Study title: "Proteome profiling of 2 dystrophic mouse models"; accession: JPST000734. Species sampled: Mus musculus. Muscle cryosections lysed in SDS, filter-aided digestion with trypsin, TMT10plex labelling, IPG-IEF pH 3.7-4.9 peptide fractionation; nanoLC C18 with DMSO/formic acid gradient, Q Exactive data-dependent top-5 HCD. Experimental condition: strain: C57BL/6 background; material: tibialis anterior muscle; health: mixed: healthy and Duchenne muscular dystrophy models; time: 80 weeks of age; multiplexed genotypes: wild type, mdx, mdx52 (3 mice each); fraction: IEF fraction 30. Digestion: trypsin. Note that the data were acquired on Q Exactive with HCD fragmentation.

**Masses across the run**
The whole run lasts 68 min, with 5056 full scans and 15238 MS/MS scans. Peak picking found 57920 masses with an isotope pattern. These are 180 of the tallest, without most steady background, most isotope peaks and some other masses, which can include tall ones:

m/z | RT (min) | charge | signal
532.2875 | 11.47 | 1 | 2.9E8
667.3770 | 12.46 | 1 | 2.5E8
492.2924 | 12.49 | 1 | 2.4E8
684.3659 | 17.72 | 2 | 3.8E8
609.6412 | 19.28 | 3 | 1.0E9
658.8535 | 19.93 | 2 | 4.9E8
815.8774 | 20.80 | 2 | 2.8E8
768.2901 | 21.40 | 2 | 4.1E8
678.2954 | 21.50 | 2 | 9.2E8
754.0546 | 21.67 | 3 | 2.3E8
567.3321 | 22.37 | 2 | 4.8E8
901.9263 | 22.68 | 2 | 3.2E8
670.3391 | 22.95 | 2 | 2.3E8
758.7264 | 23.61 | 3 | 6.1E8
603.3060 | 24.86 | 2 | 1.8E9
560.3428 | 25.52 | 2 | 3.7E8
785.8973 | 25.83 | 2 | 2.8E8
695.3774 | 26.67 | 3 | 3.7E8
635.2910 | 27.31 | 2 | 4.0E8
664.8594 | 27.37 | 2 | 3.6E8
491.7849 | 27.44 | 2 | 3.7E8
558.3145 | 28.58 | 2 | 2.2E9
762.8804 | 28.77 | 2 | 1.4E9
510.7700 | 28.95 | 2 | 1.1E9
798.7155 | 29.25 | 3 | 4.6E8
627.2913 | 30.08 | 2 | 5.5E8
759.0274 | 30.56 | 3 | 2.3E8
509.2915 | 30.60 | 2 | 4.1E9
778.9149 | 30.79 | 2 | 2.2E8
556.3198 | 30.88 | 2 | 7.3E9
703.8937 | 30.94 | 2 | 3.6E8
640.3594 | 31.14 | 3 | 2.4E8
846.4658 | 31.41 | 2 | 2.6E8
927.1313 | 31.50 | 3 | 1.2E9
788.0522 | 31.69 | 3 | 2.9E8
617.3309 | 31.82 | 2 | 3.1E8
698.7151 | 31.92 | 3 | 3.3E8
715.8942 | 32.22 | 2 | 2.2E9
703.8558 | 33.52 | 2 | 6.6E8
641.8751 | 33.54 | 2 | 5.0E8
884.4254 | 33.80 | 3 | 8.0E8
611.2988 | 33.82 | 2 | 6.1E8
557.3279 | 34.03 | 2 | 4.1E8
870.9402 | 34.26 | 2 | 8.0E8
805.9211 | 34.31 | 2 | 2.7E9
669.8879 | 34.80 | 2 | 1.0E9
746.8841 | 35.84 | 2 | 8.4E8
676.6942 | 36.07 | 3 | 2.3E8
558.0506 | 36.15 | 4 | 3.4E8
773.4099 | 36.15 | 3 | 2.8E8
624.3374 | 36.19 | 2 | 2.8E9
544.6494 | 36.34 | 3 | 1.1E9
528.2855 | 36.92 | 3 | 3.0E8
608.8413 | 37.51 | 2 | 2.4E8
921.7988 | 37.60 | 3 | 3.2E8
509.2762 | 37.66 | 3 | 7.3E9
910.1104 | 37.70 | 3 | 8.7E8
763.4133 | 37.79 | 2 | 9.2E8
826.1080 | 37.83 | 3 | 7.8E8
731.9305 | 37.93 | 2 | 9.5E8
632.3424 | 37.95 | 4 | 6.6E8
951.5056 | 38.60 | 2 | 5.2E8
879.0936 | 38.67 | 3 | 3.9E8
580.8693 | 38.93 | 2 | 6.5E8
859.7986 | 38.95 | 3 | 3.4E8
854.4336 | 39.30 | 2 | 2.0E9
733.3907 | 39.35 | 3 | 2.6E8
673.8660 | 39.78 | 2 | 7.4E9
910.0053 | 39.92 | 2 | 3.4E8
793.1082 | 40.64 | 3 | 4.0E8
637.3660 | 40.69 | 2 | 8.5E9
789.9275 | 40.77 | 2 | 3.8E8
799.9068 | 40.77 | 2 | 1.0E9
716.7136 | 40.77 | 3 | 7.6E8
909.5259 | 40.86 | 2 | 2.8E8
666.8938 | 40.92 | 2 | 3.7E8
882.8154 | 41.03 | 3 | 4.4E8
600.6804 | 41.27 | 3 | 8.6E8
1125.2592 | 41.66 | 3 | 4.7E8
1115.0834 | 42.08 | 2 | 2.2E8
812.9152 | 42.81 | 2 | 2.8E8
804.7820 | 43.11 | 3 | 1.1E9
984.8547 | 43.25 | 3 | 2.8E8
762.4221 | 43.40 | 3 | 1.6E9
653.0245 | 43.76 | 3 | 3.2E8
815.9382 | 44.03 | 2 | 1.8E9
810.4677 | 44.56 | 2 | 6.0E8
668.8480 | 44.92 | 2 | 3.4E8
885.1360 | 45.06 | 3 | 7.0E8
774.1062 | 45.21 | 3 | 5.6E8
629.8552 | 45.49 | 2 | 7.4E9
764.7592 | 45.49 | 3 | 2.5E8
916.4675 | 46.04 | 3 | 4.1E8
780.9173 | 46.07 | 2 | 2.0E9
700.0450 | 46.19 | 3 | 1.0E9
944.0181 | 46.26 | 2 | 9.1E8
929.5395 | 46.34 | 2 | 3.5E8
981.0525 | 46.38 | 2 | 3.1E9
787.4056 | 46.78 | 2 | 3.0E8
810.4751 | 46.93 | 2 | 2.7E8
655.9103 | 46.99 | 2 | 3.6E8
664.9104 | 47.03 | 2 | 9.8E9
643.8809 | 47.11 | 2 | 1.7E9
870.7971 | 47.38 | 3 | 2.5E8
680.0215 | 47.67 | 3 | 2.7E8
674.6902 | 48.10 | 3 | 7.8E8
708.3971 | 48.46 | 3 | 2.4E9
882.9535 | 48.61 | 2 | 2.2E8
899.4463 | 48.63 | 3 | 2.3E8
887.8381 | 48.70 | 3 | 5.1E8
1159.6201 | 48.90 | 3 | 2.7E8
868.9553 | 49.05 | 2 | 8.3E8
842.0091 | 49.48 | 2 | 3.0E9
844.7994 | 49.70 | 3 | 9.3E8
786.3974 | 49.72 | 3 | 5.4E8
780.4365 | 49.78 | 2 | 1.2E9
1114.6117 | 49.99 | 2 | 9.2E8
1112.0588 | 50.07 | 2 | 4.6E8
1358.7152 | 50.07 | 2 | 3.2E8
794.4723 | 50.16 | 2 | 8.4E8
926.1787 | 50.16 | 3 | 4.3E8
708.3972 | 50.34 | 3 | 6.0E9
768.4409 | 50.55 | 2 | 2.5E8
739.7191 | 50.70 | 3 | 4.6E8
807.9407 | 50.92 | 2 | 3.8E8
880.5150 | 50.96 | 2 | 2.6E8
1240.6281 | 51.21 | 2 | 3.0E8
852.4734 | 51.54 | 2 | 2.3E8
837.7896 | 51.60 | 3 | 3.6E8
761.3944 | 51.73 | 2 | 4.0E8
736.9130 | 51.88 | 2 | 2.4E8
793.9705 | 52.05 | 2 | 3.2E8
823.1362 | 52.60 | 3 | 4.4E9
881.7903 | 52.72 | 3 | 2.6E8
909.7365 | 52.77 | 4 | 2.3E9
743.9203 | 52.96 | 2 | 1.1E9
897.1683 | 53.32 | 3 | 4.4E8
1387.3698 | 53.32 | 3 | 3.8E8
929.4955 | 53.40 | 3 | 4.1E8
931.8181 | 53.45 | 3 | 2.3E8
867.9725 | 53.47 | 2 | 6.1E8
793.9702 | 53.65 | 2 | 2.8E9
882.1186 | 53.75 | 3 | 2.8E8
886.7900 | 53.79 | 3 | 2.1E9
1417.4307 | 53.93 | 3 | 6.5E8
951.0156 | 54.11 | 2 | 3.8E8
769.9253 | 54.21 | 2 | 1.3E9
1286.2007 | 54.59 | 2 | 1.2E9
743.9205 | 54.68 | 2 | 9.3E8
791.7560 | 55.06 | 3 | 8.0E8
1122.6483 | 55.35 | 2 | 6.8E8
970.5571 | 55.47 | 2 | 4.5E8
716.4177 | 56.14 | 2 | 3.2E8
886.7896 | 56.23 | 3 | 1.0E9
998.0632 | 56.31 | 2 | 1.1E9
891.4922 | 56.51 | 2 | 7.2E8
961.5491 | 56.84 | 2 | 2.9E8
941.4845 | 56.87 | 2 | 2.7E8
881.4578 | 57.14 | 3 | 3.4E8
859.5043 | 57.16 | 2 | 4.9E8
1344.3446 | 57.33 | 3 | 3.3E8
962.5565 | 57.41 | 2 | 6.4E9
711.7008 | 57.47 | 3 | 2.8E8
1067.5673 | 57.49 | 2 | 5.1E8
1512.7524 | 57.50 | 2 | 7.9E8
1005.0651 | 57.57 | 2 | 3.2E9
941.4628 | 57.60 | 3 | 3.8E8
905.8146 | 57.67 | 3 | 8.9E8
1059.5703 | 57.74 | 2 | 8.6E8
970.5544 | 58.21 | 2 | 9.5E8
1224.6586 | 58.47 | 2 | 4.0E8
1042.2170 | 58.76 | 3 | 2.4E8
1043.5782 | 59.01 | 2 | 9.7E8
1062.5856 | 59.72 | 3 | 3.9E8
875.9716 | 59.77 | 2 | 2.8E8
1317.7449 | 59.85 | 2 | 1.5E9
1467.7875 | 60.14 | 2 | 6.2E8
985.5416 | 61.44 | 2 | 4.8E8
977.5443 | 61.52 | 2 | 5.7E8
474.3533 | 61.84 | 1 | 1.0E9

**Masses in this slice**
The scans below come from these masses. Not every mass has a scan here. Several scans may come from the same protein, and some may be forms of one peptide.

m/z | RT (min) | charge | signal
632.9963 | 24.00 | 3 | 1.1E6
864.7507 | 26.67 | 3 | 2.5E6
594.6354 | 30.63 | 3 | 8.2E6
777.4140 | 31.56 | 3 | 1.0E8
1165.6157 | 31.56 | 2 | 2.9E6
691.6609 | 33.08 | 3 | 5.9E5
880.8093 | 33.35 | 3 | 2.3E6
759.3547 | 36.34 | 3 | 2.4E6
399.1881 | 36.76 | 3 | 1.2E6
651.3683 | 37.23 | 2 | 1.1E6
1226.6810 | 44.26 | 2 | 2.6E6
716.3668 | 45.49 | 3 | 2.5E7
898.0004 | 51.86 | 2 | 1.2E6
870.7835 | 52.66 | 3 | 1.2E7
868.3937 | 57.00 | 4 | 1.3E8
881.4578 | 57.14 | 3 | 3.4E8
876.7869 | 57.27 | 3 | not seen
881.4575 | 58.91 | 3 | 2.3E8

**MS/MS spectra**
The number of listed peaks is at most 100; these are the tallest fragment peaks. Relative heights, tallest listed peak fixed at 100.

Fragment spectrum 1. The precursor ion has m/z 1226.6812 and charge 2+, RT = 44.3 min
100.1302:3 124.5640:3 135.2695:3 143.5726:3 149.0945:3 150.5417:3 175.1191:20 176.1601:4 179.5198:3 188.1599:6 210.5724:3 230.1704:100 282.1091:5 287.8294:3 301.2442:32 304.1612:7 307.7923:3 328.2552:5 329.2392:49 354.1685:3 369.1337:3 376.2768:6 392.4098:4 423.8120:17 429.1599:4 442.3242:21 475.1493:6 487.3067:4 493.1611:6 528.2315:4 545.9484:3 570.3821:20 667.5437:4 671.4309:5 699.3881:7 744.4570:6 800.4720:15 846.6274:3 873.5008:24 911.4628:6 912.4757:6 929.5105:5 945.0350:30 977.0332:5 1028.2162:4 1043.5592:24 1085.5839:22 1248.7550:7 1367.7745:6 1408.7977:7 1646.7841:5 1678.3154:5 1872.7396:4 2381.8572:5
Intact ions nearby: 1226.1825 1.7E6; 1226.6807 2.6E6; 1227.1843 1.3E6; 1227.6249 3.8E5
Peak identities:
- y1, 175.1191
- y4, 744.4570
- y5, 873.5008
- y7, 1085.5839
- y10, 1408.7977
- b1, 329.2392
- b2, 442.3242
- b3, 570.3821
- b4, 671.4309
- b5, 800.4720
- b6, 929.5105
- b7, 1043.5592
- a1, 301.2442
- internal EK(+229.16), 487.3067
- internal PDEK(+229.16), 699.3881
- internal PDEK(+229.16)PD, 911.4628
- tag ion, 230.1704
Shortlist:
1. (+229.16)-VLQTEENPLLPDEK(+229.16)PDR as its M+1 isotope | 0.99
From: Ecto-ADP-ribosyltransferase 3 (Art3, Q8R2G4)

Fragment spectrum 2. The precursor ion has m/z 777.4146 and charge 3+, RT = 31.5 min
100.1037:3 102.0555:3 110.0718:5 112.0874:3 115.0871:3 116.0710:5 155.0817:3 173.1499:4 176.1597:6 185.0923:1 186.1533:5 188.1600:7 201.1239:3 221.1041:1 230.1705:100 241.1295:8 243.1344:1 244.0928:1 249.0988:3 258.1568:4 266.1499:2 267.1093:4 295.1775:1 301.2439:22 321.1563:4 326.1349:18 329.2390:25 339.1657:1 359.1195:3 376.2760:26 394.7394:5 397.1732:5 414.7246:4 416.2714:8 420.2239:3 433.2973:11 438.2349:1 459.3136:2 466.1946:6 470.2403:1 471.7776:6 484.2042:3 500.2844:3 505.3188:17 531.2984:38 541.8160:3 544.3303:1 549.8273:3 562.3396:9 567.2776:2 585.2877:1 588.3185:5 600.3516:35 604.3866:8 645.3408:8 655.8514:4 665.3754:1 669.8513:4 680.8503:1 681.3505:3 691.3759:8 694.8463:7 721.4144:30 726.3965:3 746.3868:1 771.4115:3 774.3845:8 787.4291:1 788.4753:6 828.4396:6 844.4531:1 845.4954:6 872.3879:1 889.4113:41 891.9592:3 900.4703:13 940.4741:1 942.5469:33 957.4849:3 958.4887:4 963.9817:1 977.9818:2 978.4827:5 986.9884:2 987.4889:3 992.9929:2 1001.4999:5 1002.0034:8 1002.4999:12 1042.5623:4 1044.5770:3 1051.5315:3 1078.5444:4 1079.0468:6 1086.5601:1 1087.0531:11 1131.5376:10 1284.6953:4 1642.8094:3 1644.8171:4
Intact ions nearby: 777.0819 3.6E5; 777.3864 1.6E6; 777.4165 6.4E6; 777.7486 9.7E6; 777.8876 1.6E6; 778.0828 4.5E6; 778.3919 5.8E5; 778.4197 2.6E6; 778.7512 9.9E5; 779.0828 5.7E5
Peak identities:
- y1, 376.2760
- y2, 505.3188
- y3, 604.3866
- y5, 788.4753
- y5²⁺, 394.7394
- y6, 845.4954
- y7, 942.5469
- y7²⁺, 471.7776
- y8²⁺, 549.8273
- y9²⁺, 600.3516
- y11²⁺, 721.4144
- y14²⁺, 900.4703
- y16²⁺, 1001.4999
- b1, 329.2390
- b2, 416.2714
- b3, 531.2984
- b4, 645.3408
- b5, 774.3845
- b6, 889.4113
- b7, 1002.4999
- b8, 1131.5376
- b10²⁺, 694.8463
- b16²⁺, 977.9818
- y14-NH3²⁺, 891.9592
- y16-NH3²⁺, 992.9929
- b6-NH3, 872.3879
- a1, 301.2439
- a5, 746.3868
- precursor-H2O³⁺, 771.4115
- internal PG, 155.0817
- internal PS, 185.0923
- internal LE, 243.1344
- internal NE, 244.0928
- internal TR, 258.1568
- internal PGPS, 339.1657
- internal DNE, 359.1195
- internal PGPSV, 438.2349
- internal LETR, 500.2844
- internal PGPSVE, 567.2776
- E immonium, 102.0555
- R-NH3 immonium, 112.0874
- tag ion, 230.1705
- b16²⁺ 13C, 978.4827
- y16²⁺ 13C, 1002.0034
Shortlist:
1. (+229.16)-VSDNEDLETRPGPSVEK(+229.16) | 0.99
From: Cardiomyopathy-associated protein 5 (Cmya5, Q70KF4)

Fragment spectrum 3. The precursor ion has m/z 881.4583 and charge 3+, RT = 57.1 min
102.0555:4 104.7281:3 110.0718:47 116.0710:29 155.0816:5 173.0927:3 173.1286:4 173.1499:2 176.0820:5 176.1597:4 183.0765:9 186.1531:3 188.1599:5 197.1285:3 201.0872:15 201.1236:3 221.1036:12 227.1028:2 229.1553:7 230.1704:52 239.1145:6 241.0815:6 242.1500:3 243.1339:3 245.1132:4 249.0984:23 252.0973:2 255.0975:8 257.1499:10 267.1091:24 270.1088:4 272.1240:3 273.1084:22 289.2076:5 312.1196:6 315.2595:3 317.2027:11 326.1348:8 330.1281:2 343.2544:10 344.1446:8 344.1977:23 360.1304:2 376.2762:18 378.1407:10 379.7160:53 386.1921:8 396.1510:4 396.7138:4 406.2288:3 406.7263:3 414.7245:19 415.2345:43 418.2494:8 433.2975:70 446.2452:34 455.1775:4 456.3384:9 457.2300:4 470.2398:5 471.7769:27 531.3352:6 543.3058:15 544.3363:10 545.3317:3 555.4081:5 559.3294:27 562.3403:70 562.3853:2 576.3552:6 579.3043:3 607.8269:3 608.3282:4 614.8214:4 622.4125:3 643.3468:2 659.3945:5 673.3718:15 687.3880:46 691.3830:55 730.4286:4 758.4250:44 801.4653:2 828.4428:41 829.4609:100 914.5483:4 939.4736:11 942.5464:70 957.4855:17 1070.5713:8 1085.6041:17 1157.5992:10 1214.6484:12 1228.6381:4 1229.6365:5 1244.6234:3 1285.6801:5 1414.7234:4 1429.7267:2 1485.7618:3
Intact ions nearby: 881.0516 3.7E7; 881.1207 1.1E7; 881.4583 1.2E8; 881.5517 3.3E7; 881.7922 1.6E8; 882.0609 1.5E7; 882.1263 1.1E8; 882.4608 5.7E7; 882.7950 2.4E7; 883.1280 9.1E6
Peak identities:
- y1, 376.2762
- y2, 433.2975
- y3, 562.3403
- y4, 691.3830
- y5, 828.4428
- y5²⁺, 414.7245
- y6, 957.4855
- y7, 1070.5713
- y8, 1157.5992
- y8²⁺, 579.3043
- y9, 1228.6381
- y9²⁺, 614.8214
- b1, 317.2027
- b2, 446.2452
- b3, 559.3294
- b4, 687.3880
- b5, 758.4250
- b6, 829.4609
- b7, 942.5464
- b8, 1085.6041
- b9, 1214.6484
- b10, 1285.6801
- b11, 1414.7234
- b12, 1485.7618
- y4-H2O, 673.3718
- y6-H2O, 939.4736
- y6-H2O²⁺, 470.2398
- a1, 289.2076
- a2, 418.2494
- a3, 531.3352
- a4, 659.3945
- a5, 730.4286
- a6, 801.4653
- a7, 914.5483
- internal EA-CO, 173.0927
- internal SL-CO, 173.1286
- internal EA-H2O, 183.0765
- internal EA, 201.0872
- internal SL, 201.1236
- internal LE(+14.02)-CO, 229.1553
- internal EH-CO, 239.1145
- internal LQ, 242.1500
- internal EL, 243.1339
- internal E(+14.02)E-CO, 245.1132
- internal EH-H2O, 249.0984
- internal E(+14.02)E-H2O, 255.0975
- internal LE(+14.02), 257.1499
- internal EH, 267.1091
- internal AEA, 272.1240
- internal E(+14.02)E, 273.1084
- internal EAE-H2O, 312.1196
- internal E(+14.02)EA-H2O, 326.1348
- internal EAE, 330.1281
- internal E(+14.02)EA, 344.1446
- internal EHE-H2O, 378.1407
- internal LE(+14.02)E, 386.1921
- internal EHE, 396.1510
- internal ALE(+14.02)E, 457.2300
- E immonium, 102.0555
- H immonium, 110.0718
- tag ion, 230.1704
- y9 13C, 1229.6365
Shortlist:
1. (+229.16)-SELQAALE(+14.02)EAEASLEHEEGK(+229.16) | 0.90
From: Myosin-1 (Myh1, Q5SX40)

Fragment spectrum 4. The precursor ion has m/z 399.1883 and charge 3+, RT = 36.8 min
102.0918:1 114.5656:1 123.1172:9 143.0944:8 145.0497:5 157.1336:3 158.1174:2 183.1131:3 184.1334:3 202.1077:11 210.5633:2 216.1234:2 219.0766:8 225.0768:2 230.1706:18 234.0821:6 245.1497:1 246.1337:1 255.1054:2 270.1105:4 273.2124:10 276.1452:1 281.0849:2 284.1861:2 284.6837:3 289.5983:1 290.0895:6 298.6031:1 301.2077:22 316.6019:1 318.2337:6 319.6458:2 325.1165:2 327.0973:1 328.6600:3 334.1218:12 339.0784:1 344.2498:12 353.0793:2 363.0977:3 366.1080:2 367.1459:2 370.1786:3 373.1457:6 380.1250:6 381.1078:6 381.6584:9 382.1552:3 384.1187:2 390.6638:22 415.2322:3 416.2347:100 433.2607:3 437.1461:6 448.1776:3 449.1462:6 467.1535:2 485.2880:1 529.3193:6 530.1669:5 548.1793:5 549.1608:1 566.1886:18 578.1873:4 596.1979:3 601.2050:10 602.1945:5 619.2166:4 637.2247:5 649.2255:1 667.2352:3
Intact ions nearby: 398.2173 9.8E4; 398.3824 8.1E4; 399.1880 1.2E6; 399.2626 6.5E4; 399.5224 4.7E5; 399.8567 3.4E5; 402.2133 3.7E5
Peak identities: no ion series assigned
Shortlist: unassigned

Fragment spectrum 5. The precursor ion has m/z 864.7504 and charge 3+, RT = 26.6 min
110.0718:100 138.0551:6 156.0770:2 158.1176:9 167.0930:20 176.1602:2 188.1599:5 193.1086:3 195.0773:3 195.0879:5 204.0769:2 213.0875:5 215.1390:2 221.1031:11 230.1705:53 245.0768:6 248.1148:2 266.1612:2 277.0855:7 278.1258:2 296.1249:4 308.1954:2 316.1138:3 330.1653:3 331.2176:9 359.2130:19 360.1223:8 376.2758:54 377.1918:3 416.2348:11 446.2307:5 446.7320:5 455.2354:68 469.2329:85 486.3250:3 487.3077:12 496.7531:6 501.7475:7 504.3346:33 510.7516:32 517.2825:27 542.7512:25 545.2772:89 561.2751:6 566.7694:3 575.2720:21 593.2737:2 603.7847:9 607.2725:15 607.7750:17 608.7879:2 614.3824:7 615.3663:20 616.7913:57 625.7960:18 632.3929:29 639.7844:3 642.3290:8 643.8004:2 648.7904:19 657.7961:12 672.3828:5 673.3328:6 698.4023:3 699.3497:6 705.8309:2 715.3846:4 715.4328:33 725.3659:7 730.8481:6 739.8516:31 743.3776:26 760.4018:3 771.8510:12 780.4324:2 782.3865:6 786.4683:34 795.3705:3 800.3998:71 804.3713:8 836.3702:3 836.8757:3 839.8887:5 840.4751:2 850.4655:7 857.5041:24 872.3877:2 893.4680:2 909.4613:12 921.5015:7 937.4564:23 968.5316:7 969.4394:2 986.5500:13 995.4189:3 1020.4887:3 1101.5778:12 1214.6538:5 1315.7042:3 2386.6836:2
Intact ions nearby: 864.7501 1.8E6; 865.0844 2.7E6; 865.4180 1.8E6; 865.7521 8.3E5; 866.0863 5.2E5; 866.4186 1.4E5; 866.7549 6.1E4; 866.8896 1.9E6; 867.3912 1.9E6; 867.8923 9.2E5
Peak identities:
- y1, 376.2758
- y2, 504.3346
- y3, 632.3929
- y5, 850.4655
- y6, 921.5015
- b1, 359.2130
- b2, 416.2348
- b3, 545.2772
- b4, 642.3290
- b5, 743.3776
- b6, 800.3998
- b7, 937.4564
- b7²⁺, 469.2329
- b8²⁺, 542.7512
- b9²⁺, 607.2725
- b10²⁺, 657.7961
- b12²⁺, 771.8510
- b13²⁺, 836.3702
- y2-H2O, 486.3250
- y2-NH3, 487.3077
- y3-H2O, 614.3824
- y3-NH3, 615.3663
- y4-CH4SO, 715.4328
- y5-CH4SO, 786.4683
- y6-CH4SO, 857.5041
- y7-CH4SO, 986.5500
- y8-CH4SO, 1101.5778
- y9-CH4SO, 1214.6538
- y10-CH4SO, 1315.7042
- b5-H2O, 725.3659
- b6-H2O, 782.3865
- b8-CH4SO, 1020.4887
- b10-H2O²⁺, 648.7904
- a1, 331.2176
- a3, 517.2825
- a5, 715.3846
- a7, 909.4613
- internal GH-CO, 167.0930
- internal GH, 195.0879
- internal TL, 215.1390
- internal DE, 245.0768
- internal M(+15.99)E, 277.0855
- internal DEA, 316.1138
- internal TLD, 330.1653
- H immonium, 110.0718
- tag ion, 230.1705
- b9²⁺ 13C, 607.7750
- b13²⁺ 13C, 836.8757
Shortlist:
1. (+229.16)-EGEPTGHM(+15.99)ETLDEAAM(+15.99)QQK(+229.16) | 0.99
From: Cardiomyopathy-associated protein 5 (Cmya5, Q70KF4)

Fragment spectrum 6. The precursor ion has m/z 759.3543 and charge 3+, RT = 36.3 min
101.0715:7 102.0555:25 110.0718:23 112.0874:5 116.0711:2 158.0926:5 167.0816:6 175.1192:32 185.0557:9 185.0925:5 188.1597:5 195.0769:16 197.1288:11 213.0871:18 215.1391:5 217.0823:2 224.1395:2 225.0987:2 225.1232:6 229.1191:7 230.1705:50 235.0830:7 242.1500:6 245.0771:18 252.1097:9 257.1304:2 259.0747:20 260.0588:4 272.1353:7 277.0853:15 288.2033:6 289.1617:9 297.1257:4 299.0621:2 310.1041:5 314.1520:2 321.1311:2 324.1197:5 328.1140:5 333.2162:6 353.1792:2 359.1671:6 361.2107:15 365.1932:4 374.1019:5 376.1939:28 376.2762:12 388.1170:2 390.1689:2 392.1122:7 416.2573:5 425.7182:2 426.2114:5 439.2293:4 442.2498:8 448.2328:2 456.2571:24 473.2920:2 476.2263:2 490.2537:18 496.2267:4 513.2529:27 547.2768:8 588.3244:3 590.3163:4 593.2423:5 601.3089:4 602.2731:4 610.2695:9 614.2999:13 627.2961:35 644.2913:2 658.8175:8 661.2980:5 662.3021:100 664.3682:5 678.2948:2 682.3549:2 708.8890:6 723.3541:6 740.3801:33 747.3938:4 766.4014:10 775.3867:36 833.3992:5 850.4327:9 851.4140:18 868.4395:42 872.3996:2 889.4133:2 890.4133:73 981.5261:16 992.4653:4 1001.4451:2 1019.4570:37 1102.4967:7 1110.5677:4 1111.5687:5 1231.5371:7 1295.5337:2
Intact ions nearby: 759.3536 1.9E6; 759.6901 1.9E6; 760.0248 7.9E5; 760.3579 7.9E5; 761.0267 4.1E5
Peak identities:
- y1, 175.1192
- y2, 289.1617
- y3, 376.1939
- y4, 513.2529
- y4²⁺, 257.1304
- y5, 627.2961
- y5²⁺, 314.1520
- y6, 740.3801
- y7, 868.4395
- y8, 981.5261
- y9, 1110.5677
- b1, 361.2107
- b2, 490.2537
- b3, 547.2768
- b4, 662.3021
- b5, 775.3867
- b6, 890.4133
- b7, 1019.4570
- b9, 1295.5337
- y1-NH3, 158.0926
- y2-NH3, 272.1353
- y3-NH3, 359.1671
- y4-NH3, 496.2267
- y5-NH3, 610.2695
- y6-NH3, 723.3541
- y7-H2O, 850.4327
- y7-NH3, 851.4140
- y7-H2O²⁺, 425.7182
- y7-NH3²⁺, 426.2114
- b4-H2O, 644.2913
- b6-H2O, 872.3996
- b7-H2O, 1001.4451
- b8-CH4SO, 1102.4967
- b9-CH4SO, 1231.5371
- a1, 333.2162
- a5, 747.3938
- internal N(+0.98)E-CO, 217.0823
- internal HS, 225.0987
- internal DL, 229.1191
- internal IQ, 242.1500
- internal N(+0.98)E, 245.0771
- internal NH, 252.1097
- internal EM(+15.99)-H2O, 259.0747
- internal EM(+15.99), 277.0853
- internal LNH, 365.1932
- internal N(+0.98)EM(+15.99)-H2O, 374.1019
- internal M(+15.99)EI, 390.1689
- internal N(+0.98)EM(+15.99), 392.1122
- Q immonium, 101.0715
- E immonium, 102.0555
- H immonium, 110.0718
- R-NH3 immonium, 112.0874
- tag ion, 230.1705
- y9 13C, 1111.5687
Shortlist:
1. (+229.16)-MEGDLN(+0.98)EM(+15.99)EIQLNHSNR | 0.99
From: Myosin-1 (Myh1, Q5SX40) (or a close relative)

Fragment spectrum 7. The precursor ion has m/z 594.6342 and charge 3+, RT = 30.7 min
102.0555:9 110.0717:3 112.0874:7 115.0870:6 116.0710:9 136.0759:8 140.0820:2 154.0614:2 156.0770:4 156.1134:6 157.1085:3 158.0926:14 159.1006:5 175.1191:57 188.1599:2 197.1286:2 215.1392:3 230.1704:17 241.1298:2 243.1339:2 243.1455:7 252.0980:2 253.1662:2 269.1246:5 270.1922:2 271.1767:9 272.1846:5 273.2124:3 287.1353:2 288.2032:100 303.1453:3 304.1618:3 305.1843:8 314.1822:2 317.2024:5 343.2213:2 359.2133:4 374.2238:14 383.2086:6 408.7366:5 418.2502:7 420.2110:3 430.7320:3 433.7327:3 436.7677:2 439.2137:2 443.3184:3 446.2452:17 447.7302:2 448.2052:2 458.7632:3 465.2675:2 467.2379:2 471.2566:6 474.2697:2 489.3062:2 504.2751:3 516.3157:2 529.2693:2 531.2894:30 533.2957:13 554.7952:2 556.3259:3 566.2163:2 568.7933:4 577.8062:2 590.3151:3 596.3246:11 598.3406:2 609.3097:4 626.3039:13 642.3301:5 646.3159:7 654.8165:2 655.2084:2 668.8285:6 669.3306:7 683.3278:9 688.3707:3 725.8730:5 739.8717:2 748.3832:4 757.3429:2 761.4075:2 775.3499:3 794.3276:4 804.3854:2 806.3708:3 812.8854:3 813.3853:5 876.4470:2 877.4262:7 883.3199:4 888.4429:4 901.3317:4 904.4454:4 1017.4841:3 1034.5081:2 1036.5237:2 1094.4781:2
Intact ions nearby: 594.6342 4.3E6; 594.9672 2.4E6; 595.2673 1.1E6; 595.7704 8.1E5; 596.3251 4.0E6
Peak identities:
- y1, 175.1191
- y2, 304.1618
- y4, 474.2697
- y5, 531.2894
- y6, 646.3159
- y8, 888.4429
- y9, 1017.4841
- y11²⁺, 668.8285
- b1, 317.2024
- b2, 446.2452
- b3, 609.3097
- b4²⁺, 383.2086
- b5²⁺, 447.7302
- b6²⁺, 504.2751
- b7²⁺, 568.7933
- b8²⁺, 626.3039
- b9²⁺, 654.8165
- b10²⁺, 683.3278
- b11²⁺, 739.8717
- b12²⁺, 804.3854
- y1-H2O, 157.1085
- y1-NH3, 158.0926
- y2-NH3, 287.1353
- y7-H2O, 757.3429
- b4-NH3, 748.3832
- b5-H2O, 876.4470
- b5-NH3, 877.4262
- b5-NH3²⁺, 439.2137
- a2, 418.2502
- E immonium, 102.0555
- R-NH3 immonium, 112.0874
- Y immonium, 136.0759
- tag ion, 230.1704
- y11²⁺ 13C, 669.3306
Shortlist:
1. (+229.16)-SEYRELEDGGLER | 0.99
From: Epoxide hydrolase 1 (Ephx1, Q9D379)

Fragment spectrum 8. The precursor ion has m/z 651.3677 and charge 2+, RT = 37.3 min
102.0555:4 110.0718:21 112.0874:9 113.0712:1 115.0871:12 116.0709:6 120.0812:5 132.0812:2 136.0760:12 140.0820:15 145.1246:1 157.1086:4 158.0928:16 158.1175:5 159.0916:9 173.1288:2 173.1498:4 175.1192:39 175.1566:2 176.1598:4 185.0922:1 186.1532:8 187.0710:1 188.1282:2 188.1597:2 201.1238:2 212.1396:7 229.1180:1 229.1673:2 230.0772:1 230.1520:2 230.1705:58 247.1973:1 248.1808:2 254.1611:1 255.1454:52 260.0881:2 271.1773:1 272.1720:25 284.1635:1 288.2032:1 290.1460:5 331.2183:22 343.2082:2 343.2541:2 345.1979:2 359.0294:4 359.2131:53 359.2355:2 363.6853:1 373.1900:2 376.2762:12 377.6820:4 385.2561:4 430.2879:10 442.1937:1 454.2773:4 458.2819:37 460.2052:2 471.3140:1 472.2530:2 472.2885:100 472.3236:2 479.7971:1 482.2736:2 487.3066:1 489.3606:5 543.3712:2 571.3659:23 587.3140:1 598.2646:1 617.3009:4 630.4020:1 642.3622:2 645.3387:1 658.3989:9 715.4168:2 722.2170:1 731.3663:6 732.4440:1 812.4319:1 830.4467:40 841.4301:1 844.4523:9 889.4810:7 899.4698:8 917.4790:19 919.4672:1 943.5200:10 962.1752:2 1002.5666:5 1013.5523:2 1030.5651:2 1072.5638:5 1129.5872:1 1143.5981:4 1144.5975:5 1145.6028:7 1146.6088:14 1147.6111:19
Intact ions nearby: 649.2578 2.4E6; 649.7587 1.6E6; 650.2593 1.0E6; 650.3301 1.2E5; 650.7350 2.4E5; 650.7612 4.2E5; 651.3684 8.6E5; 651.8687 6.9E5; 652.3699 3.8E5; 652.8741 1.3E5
Peak identities:
- y1, 175.1192
- y2, 272.1720
- y3, 385.2561
- y4, 472.2885
- y5, 587.3140
- y7, 731.3663
- y8, 844.4523
- y9, 943.5200
- b1, 359.2131
- b2, 458.2819
- b3, 571.3659
- b4, 658.3989
- b5, 715.4168
- b6, 830.4467
- b7, 917.4790
- b8, 1030.5651
- y1-H2O, 157.1086
- y1-NH3, 158.0928
- y2-H2O, 254.1611
- y2-NH3, 255.1454
- y4-H2O, 454.2773
- b6-H2O, 812.4319
- b7-H2O, 899.4698
- a1, 331.2183
- a2, 430.2879
- a3, 543.3712
- a4, 630.4020
- a7, 889.4810
- a8, 1002.5666
- precursor-H2O²⁺, 642.3622
- internal LS-CO, 173.1288
- internal LS, 201.1238
- internal SGD, 260.0881
- E immonium, 102.0555
- R-NH3 immonium, 112.0874
- tag ion, 230.1705
Shortlist:
1. (+229.16)-EVLSGDSLPR | 0.99
From: Plectin (Plec, Q9QXS1)

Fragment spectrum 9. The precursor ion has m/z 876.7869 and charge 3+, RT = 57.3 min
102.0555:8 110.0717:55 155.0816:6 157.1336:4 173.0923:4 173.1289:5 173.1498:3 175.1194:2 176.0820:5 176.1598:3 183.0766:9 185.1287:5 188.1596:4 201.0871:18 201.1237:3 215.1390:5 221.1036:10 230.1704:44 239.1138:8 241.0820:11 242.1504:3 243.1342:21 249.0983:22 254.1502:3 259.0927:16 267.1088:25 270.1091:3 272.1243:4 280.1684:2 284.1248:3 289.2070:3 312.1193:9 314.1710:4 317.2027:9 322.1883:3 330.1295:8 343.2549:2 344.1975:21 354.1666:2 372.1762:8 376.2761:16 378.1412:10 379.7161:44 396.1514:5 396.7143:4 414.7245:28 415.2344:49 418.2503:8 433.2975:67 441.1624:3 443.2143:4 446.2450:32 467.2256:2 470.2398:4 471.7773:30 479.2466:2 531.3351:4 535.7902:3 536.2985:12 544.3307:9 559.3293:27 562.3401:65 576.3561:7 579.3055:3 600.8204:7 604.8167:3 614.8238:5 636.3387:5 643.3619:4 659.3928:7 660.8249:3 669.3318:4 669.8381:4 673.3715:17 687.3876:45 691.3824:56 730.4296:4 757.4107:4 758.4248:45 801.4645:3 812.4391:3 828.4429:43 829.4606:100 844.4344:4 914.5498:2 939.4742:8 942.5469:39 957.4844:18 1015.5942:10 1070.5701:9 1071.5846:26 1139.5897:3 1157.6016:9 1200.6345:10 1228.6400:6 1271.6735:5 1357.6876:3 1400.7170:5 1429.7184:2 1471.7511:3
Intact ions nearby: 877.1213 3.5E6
Compared with scan 3, this peptide measures about 14.01 Da lighter. Recurring here: scan 3's y5, y5²⁺, y6, y7, y8, y8²⁺, y9 and y9²⁺. Moved by the same mass: that scan's b8 to 1071.5846, b9 to 1200.6345, b10 to 1271.6735, b11 to 1400.7170, b12 to 1471.7511.
Peak identities:
- y1, 376.2761
- y2, 433.2975
- y3, 562.3401
- y4, 691.3824
- y5, 828.4429
- y5²⁺, 414.7245
- y6, 957.4844
- y6²⁺, 479.2466
- y7, 1070.5701
- y7²⁺, 535.7902
- y8, 1157.6016
- y8²⁺, 579.3055
- y9, 1228.6400
- y9²⁺, 614.8238
- y10, 1357.6876
- b1, 317.2027
- b2, 446.2450
- b3, 559.3293
- b4, 687.3876
- b5, 758.4248
- b6, 829.4606
- b7, 942.5469
- b8, 1071.5846
- b9, 1200.6345
- b10, 1271.6735
- b11, 1400.7170
- b12, 1471.7511
- y3-H2O, 544.3307
- y4-H2O, 673.3715
- y6-H2O, 939.4742
- y6-H2O²⁺, 470.2398
- y8-H2O, 1139.5897
- b6-NH3, 812.4391
- a1, 289.2070
- a2, 418.2503
- a3, 531.3351
- a4, 659.3928
- a5, 730.4296
- a6, 801.4645
- a7, 914.5498
- internal AL-CO, 157.1336
- internal EA-CO, 173.0923
- internal SL-CO, 173.1289
- internal EA-H2O, 183.0766
- internal AL, 185.1287
- internal EA, 201.0871
- internal SL, 201.1237
- internal EL-CO, 215.1390
- internal EH-CO, 239.1138
- internal EE-H2O, 241.0820
- internal LQ, 242.1504
- internal EL, 243.1342
- internal EH-H2O, 249.0983
- internal EE, 259.0927
- internal EH, 267.1088
- internal AEA, 272.1243
- internal EEA-H2O, 312.1193
- internal ALE, 314.1710
- internal EEA, 330.1295
- internal LEE-H2O, 354.1666
- internal LEE, 372.1762
- internal EHE-H2O, 378.1412
- internal EHE, 396.1514
- internal ALEE, 443.2143
- internal SLEH, 467.2256
- E immonium, 102.0555
- H immonium, 110.0717
- tag ion, 230.1704
Shortlist:
1. (+229.16)-SELQAALEEAEASLEHEEGK(+229.16) | 0.99
From: Myosin-1 (Myh1, Q5SX40)

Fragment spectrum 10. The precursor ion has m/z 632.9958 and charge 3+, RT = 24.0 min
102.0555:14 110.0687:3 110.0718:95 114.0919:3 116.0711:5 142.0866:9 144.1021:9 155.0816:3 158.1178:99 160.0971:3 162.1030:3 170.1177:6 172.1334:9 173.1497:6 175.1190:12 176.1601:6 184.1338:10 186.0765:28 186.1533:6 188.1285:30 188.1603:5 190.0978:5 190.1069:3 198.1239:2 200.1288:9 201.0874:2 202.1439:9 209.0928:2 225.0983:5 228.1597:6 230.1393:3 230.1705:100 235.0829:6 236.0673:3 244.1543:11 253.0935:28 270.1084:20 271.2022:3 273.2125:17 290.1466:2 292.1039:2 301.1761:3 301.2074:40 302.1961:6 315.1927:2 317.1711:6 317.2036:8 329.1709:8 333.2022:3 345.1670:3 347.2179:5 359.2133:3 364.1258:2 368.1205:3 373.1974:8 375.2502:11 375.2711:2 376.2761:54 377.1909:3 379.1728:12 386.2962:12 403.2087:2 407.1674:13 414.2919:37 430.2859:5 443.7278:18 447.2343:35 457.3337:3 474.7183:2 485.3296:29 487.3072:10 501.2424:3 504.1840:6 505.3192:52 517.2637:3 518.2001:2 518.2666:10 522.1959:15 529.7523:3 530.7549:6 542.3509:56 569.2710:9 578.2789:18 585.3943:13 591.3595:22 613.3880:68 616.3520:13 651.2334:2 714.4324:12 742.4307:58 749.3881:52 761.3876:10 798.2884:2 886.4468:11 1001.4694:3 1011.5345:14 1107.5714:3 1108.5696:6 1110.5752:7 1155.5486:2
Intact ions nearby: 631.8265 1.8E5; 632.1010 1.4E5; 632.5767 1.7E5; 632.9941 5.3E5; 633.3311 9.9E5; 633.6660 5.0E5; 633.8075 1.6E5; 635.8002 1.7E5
Peak identities:
- y1, 376.2761
- y2, 505.3192
- y4, 749.3881
- y5, 886.4468
- y5²⁺, 443.7278
- y6, 1001.4694
- y6²⁺, 501.2424
- y7²⁺, 529.7523
- y8, 1155.5486
- y8²⁺, 578.2789
- b1, 301.2074
- b2, 414.2919
- b3, 485.3296
- b4, 542.3509
- b5, 613.3880
- b6, 742.4307
- b9, 1011.5345
- y2-H2O, 487.3072
- y3-H2O, 616.3520
- y8-H2O²⁺, 569.2710
- a1, 273.2125
- a2, 386.2962
- a3, 457.3337
- a5, 585.3943
- a6, 714.4324
- internal PG, 155.0816
- internal AE, 201.0874
- internal N(+0.98)H-CO, 225.0983
- internal N(+0.98)H, 253.0935
- internal PGN(+0.98), 270.1084
- internal N(+0.98)HD, 368.1205
- internal PGN(+0.98)H, 407.1674
- internal PGN(+0.98)HD, 522.1959
- internal PGN(+0.98)HDE, 651.2334
- E immonium, 102.0555
- H immonium, 110.0718
- tag ion, 230.1705
Shortlist:
1. (+229.16)-ALAGAEPGN(+0.98)HDEEK(+229.16) | 0.99
From: Transforming, acidic coiled-coil containing protein 2 (Tacc2, E9Q8T1)

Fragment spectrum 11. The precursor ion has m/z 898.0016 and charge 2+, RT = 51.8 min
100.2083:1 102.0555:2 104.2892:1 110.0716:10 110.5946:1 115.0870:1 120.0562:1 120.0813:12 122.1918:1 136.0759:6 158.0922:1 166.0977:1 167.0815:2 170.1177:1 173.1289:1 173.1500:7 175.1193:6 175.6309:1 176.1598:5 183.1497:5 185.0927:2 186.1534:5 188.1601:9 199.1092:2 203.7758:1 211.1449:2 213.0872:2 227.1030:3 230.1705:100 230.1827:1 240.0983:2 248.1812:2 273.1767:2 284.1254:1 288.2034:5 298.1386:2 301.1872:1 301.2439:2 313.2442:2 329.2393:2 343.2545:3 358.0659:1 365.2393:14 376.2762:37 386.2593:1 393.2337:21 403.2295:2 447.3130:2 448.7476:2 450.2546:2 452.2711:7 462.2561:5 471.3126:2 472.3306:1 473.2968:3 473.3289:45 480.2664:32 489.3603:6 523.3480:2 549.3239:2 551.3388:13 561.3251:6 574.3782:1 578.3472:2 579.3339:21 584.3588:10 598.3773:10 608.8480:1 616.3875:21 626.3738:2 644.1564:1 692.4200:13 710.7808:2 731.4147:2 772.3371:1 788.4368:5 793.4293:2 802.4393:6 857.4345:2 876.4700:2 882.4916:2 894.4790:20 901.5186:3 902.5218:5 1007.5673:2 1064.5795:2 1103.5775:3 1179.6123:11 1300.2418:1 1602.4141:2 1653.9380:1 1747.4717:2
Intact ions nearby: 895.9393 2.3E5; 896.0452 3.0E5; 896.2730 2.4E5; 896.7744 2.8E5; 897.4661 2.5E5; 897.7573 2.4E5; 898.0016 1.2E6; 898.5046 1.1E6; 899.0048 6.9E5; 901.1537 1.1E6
Peak identities:
- y1, 376.2762
- y2, 473.3289
- y3, 616.3875
- y4, 731.4147
- y5, 788.4368
- y6, 901.5186
- y8, 1103.5775
- b1, 393.2337
- b2, 480.2664
- b3, 579.3339
- b4, 692.4200
- b6, 894.4790
- b7, 1007.5673
- b8, 1064.5795
- b9, 1179.6123
- y3-H2O, 598.3773
- b2-H2O, 462.2561
- b3-H2O, 561.3251
- b6-H2O, 876.4700
- a1, 365.2393
- a2, 452.2711
- a3, 551.3388
- Y immonium, 136.0759
- tag ion, 230.1705
Shortlist:
1. (+229.16)-YSVLSDLGDE(+14.02)PK(+229.16) | 0.90
From: Cardiomyopathy-associated protein 5 (Cmya5, Q70KF4)

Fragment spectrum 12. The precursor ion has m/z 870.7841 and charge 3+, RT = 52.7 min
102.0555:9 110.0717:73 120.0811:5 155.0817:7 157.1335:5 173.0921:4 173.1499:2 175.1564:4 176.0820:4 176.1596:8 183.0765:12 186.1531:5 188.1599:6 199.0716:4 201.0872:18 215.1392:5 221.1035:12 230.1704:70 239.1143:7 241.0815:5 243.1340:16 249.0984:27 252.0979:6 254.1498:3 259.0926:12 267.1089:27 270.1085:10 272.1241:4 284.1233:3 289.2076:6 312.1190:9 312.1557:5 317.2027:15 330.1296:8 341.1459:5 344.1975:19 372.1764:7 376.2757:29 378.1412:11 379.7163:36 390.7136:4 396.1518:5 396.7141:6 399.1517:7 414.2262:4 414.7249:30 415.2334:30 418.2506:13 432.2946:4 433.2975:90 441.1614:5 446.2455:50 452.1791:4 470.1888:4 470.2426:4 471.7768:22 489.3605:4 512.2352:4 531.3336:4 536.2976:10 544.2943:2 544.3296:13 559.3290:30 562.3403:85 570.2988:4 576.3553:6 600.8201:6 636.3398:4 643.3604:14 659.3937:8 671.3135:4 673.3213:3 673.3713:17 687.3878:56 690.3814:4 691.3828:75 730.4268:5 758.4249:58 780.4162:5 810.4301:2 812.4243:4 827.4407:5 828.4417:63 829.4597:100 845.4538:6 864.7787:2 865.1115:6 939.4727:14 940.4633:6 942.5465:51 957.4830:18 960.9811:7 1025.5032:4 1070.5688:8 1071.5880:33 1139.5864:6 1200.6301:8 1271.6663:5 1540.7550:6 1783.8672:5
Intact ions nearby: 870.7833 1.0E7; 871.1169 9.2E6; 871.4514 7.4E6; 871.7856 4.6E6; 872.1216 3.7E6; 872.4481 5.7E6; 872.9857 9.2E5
Relative to scan 9, the neutral mass is about 18.01 Da lighter. The peaks in common include that scan's y1, y2, y3, y4, y5, y5²⁺, y6 and y7. Moved by the same mass, divided by the ion's charge: scan 9's y8 to 1139.5864, y8²⁺ to 570.2988.
Peak identities:
- y1, 376.2757
- y2, 433.2975
- y3, 562.3403
- y4, 691.3828
- y5, 828.4417
- y5²⁺, 414.7249
- y6, 957.4830
- y7, 1070.5688
- y8, 1139.5864
- y8²⁺, 570.2988
- b1, 317.2027
- b2, 446.2455
- b3, 559.3290
- b4, 687.3878
- b5, 758.4249
- b6, 829.4597
- b7, 942.5465
- b8, 1071.5880
- b9, 1200.6301
- b10, 1271.6663
- y3-H2O, 544.3296
- y4-H2O, 673.3713
- y5-H2O, 810.4301
- y6-H2O, 939.4727
- y6-NH3, 940.4633
- y6-H2O²⁺, 470.2426
- a1, 289.2076
- a2, 418.2506
- a3, 531.3336
- a4, 659.3937
- a5, 730.4268
- precursor-H2O³⁺, 864.7787
- precursor-NH3³⁺, 865.1115
- internal EA-CO, 173.0921
- internal EA-H2O, 183.0765
- internal EA, 201.0872
- internal EL-CO, 215.1392
- internal EH-CO, 239.1143
- internal EE-H2O, 241.0815
- internal EL, 243.1340
- internal EH-H2O, 249.0984
- internal EAS(-18.01)-H2O, 252.0979
- internal AS(-18.01)L, 254.1498
- internal EE, 259.0926
- internal EH, 267.1089
- internal EAS(-18.01), 270.1085
- internal AEA, 272.1241
- internal EEA-H2O, 312.1190
- internal S(-18.01)LE, 312.1557
- internal EEA, 330.1296
- internal AEAS(-18.01), 341.1459
- internal LEE, 372.1764
- internal EHE-H2O, 378.1412
- internal EHE, 396.1518
- E immonium, 102.0555
- H immonium, 110.0717
- tag ion, 230.1704
Shortlist:
1. (+229.16)-SELQAALEEAEAS(-18.01)LEHEEGK(+229.16) | 0.90
From: Myosin-1 (Myh1, Q5SX40)

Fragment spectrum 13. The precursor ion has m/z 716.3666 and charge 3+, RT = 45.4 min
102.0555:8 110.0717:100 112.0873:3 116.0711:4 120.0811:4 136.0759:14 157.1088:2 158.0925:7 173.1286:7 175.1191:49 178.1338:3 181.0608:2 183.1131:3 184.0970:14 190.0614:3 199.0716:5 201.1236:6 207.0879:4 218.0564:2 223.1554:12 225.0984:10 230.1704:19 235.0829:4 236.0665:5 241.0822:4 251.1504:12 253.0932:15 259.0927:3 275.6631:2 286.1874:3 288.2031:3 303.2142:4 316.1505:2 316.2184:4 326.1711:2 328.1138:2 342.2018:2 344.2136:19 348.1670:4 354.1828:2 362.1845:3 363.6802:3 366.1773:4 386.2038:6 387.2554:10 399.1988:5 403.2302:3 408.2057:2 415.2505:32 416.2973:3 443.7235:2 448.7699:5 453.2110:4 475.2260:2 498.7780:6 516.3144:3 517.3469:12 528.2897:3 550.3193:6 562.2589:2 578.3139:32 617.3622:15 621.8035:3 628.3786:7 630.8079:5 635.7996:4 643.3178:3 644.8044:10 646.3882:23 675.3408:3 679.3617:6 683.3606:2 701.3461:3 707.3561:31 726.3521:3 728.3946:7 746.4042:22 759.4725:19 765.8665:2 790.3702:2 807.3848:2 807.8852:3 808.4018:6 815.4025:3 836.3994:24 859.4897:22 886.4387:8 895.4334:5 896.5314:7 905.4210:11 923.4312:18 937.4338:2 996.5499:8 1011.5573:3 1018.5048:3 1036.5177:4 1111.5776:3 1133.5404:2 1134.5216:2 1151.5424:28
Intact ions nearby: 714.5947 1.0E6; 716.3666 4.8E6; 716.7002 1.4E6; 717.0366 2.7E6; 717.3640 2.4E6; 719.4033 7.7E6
Peak identities:
- y1, 175.1191
- y2, 403.2302
- y3, 516.3144
- y4, 617.3622
- y5, 746.4042
- y6, 859.4897
- y7, 996.5499
- y7²⁺, 498.7780
- y8, 1111.5776
- b1, 344.2136
- b2, 415.2505
- b3, 578.3139
- b4, 707.3561
- b5, 836.3994
- b6, 923.4312
- b7, 1036.5177
- b8, 1151.5424
- b9²⁺, 644.8044
- b10²⁺, 701.3461
- b11²⁺, 765.8665
- y1-H2O, 157.1088
- y1-NH3, 158.0925
- y2-NH3, 386.2038
- y5-H2O, 728.3946
- b6-H2O, 905.4210
- b7-H2O, 1018.5048
- b8-H2O, 1133.5404
- b8-NH3, 1134.5216
- b9-H2O²⁺, 635.7996
- b12-H2O²⁺, 807.3848
- b12-NH3²⁺, 807.8852
- a1, 316.2184
- a2, 387.2554
- a3, 550.3193
- a4, 679.3617
- a5, 808.4018
- a6, 895.4334
- internal SL-CO, 173.1286
- internal SL-H2O, 183.1131
- internal SL, 201.1236
- internal HL-CO, 223.1554
- internal DH-CO, 225.0984
- internal EE-H2O, 241.0822
- internal HL, 251.1504
- internal DH, 253.0932
- internal EE, 259.0927
- internal SLD, 316.1505
- internal LK(+100.02), 342.2018
- internal LDH, 366.1773
- internal SLDH, 453.2110
- E immonium, 102.0555
- H immonium, 110.0717
- R-NH3 immonium, 112.0873
- Y immonium, 136.0759
- tag ion, 230.1704
Shortlist:
1. (+229.16)-NAYEESLDHLETLK(+100.02)R | 0.90
From: Myosin-1 (Myh1, Q5SX40)

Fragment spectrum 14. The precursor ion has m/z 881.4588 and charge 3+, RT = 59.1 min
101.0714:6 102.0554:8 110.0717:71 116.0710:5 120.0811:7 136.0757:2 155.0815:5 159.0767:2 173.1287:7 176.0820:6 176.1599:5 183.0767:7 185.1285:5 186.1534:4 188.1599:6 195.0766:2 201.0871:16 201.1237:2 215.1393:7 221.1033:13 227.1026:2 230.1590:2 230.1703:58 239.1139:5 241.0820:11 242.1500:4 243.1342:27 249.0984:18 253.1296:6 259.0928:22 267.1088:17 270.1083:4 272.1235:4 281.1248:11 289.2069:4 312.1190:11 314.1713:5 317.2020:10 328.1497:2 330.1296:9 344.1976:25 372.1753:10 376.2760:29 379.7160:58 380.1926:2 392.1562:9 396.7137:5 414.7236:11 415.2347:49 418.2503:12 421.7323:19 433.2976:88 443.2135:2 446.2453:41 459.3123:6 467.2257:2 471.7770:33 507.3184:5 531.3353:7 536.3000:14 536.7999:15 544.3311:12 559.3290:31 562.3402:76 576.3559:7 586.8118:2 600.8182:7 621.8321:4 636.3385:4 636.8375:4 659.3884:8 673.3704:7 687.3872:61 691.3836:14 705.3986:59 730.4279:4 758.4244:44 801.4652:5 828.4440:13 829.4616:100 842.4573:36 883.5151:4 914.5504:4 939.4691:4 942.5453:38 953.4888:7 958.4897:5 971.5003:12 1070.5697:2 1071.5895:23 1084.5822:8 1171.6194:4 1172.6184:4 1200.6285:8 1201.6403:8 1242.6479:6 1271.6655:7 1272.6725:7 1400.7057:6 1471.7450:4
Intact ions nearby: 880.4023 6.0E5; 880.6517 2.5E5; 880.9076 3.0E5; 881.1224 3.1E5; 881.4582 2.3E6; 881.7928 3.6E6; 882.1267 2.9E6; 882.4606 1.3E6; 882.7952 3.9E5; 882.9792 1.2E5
The same precursor as scan 3, but 2 min later. A modification may sit on another residue here, which would move the fragments between the two sites. Recurring here: that scan's b6, b7, y1, y2, y3, y4, y5 and y5²⁺.
Peak identities:
- y1, 376.2760
- y2, 433.2976
- y3, 562.3402
- y4, 691.3836
- y5, 828.4440
- y5²⁺, 414.7236
- y6, 971.5003
- y7, 1084.5822
- y8, 1171.6194
- y9, 1242.6479
- y9²⁺, 621.8321
- b1, 317.2020
- b2, 446.2453
- b3, 559.3290
- b4, 687.3872
- b5, 758.4244
- b6, 829.4616
- b7, 942.5453
- b8, 1071.5895
- b9, 1200.6285
- b10, 1271.6655
- b11, 1400.7057
- b12, 1471.7450
- y3-H2O, 544.3311
- y4-H2O, 673.3704
- y6-H2O, 953.4888
- a1, 289.2069
- a2, 418.2503
- a3, 531.3353
- a4, 659.3884
- a5, 730.4279
- a6, 801.4652
- a7, 914.5504
- internal AS, 159.0767
- internal SL-CO, 173.1287
- internal EA-H2O, 183.0767
- internal AL, 185.1285
- internal EA, 201.0871
- internal SL, 201.1237
- internal EL-CO, 215.1393
- internal HE-CO, 239.1139
- internal EE-H2O, 241.0820
- internal LQ, 242.1500
- internal EL, 243.1342
- internal HE-H2O, 249.0984
- internal E(+14.02)H-CO, 253.1296
- internal EE, 259.0928
- internal HE, 267.1088
- internal AEA, 272.1235
- internal E(+14.02)H, 281.1248
- internal EEA-H2O, 312.1190
- internal ALE, 314.1713
- internal EEA, 330.1296
- internal LEE, 372.1753
- internal ALEE, 443.2135
- Q immonium, 101.0714
- E immonium, 102.0554
- H immonium, 110.0717
- tag ion, 230.1703
- y8 13C, 1172.6184
- b9 13C, 1201.6403
- b10 13C, 1272.6725
Shortlist:
1. (+229.16)-SELQAALEEAEASLE(+14.02)HEEGK(+229.16) | 0.70
2. (+229.16)-SELQAALEEAEASLEHE(+14.02)EGK(+229.16) | 0.15
Positional isomers that this scan does not fully resolve.
From: Myosin-1 (Myh1, Q5SX40)

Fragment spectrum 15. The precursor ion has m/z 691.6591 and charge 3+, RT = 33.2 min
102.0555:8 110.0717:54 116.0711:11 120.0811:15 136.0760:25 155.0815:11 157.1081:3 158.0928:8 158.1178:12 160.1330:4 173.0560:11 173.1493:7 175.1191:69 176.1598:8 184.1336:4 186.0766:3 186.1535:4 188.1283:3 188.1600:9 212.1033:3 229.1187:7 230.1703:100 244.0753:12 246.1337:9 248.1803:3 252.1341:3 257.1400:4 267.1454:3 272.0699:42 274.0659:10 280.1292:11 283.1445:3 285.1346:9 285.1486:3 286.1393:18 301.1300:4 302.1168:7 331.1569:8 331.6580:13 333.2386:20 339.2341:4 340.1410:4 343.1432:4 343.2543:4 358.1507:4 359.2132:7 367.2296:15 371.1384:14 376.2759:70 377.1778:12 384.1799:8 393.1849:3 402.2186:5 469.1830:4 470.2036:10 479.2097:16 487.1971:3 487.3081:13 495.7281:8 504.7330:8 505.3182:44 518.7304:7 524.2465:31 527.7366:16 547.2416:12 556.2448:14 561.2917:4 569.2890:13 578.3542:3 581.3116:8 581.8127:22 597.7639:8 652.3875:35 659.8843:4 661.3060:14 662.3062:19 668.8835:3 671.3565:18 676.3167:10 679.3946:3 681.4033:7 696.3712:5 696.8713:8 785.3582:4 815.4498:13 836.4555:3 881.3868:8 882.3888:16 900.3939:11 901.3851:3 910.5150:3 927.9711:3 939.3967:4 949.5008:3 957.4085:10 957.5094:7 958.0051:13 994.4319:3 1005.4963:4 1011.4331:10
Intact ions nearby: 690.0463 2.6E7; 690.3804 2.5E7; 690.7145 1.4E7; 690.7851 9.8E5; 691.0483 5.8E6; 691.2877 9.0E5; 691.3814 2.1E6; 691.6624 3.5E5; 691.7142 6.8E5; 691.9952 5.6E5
Peak identities:
- y1, 376.2759
- y2, 505.3182
- y3, 652.3875
- y4, 815.4498
- b1, 367.2296
- b3, 569.2890
- b3²⁺, 285.1486
- b5, 785.3582
- b5²⁺, 393.1849
- b6, 900.3939
- b7, 957.4085
- b7²⁺, 479.2097
- b8²⁺, 527.7366
- b9²⁺, 556.2448
- y2-H2O, 487.3081
- b5-H2O²⁺, 384.1799
- b7-H2O, 939.3967
- b7-H2O²⁺, 470.2036
- b8-H2O²⁺, 518.7304
- b9-H2O²⁺, 547.2416
- a1, 339.2341
- internal GPG, 212.1033
- internal PGM(+15.99), 302.1168
- E immonium, 102.0555
- H immonium, 110.0717
- F immonium, 120.0811
- Y immonium, 136.0760
- tag ion, 230.1703
Shortlist:
1. (+229.16)-HSDTDDGPGM(+15.99)YFEK(+229.16) | 0.99
From: Cardiomyopathy-associated protein 5 (Cmya5, Q70KF4)

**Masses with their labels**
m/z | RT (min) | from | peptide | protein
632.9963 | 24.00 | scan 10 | (+229.16)-ALAGAEPGN(+0.98)HDEEK(+229.16) | Tacc2
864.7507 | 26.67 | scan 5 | (+229.16)-EGEPTGHM(+15.99)ETLDEAAM(+15.99)QQK(+229.16) | Cmya5
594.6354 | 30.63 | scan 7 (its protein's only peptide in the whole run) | (+229.16)-SEYRELEDGGLER | Ephx1 (rests on one peptide)
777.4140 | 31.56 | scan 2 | (+229.16)-VSDNEDLETRPGPSVEK(+229.16) | Cmya5
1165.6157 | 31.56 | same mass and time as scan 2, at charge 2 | (+229.16)-VSDNEDLETRPGPSVEK(+229.16) | Cmya5
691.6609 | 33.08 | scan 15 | (+229.16)-HSDTDDGPGM(+15.99)YFEK(+229.16) | Cmya5
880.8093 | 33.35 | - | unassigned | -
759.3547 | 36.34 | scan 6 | (+229.16)-MEGDLN(+0.98)EM(+15.99)EIQLNHSNR | Myh1 (or a close relative)
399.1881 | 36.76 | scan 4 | unassigned | -
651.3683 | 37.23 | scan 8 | (+229.16)-EVLSGDSLPR | Plec
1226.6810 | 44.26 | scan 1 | (+229.16)-VLQTEENPLLPDEK(+229.16)PDR as its M+1 isotope | Art3
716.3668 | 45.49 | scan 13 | (+229.16)-NAYEESLDHLETLK(+100.02)R | Myh1
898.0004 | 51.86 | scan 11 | (+229.16)-YSVLSDLGDE(+14.02)PK(+229.16) | Cmya5
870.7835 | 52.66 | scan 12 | (+229.16)-SELQAALEEAEAS(-18.01)LEHEEGK(+229.16) | Myh1
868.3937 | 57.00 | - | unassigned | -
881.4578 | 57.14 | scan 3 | (+229.16)-SELQAALE(+14.02)EAEASLEHEEGK(+229.16) | Myh1
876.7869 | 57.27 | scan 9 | (+229.16)-SELQAALEEAEASLEHEEGK(+229.16) | Myh1
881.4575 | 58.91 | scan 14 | (+229.16)-SELQAALEEAEASLE(+14.02)HEEGK(+229.16) (site uncertain) | Myh1

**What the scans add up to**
- Scans 2, 5, 11 and 15: 4 peptides of Cardiomyopathy-associated protein 5 (Cmya5, Q70KF4). These scans cover residues 1415-1426, 1993-2009, 2904-2917 and 2982-3000 of its 3739 residues.
- Scans 3, 6, 9, 12, 13 and 14: 3 peptides of Myosin-1 (Myh1, Q5SX40). These scans cover residues 1493-1507, 1545-1564 and 1625-1641 of its 1942 residues. 1 of the peptides could also come from a close relative.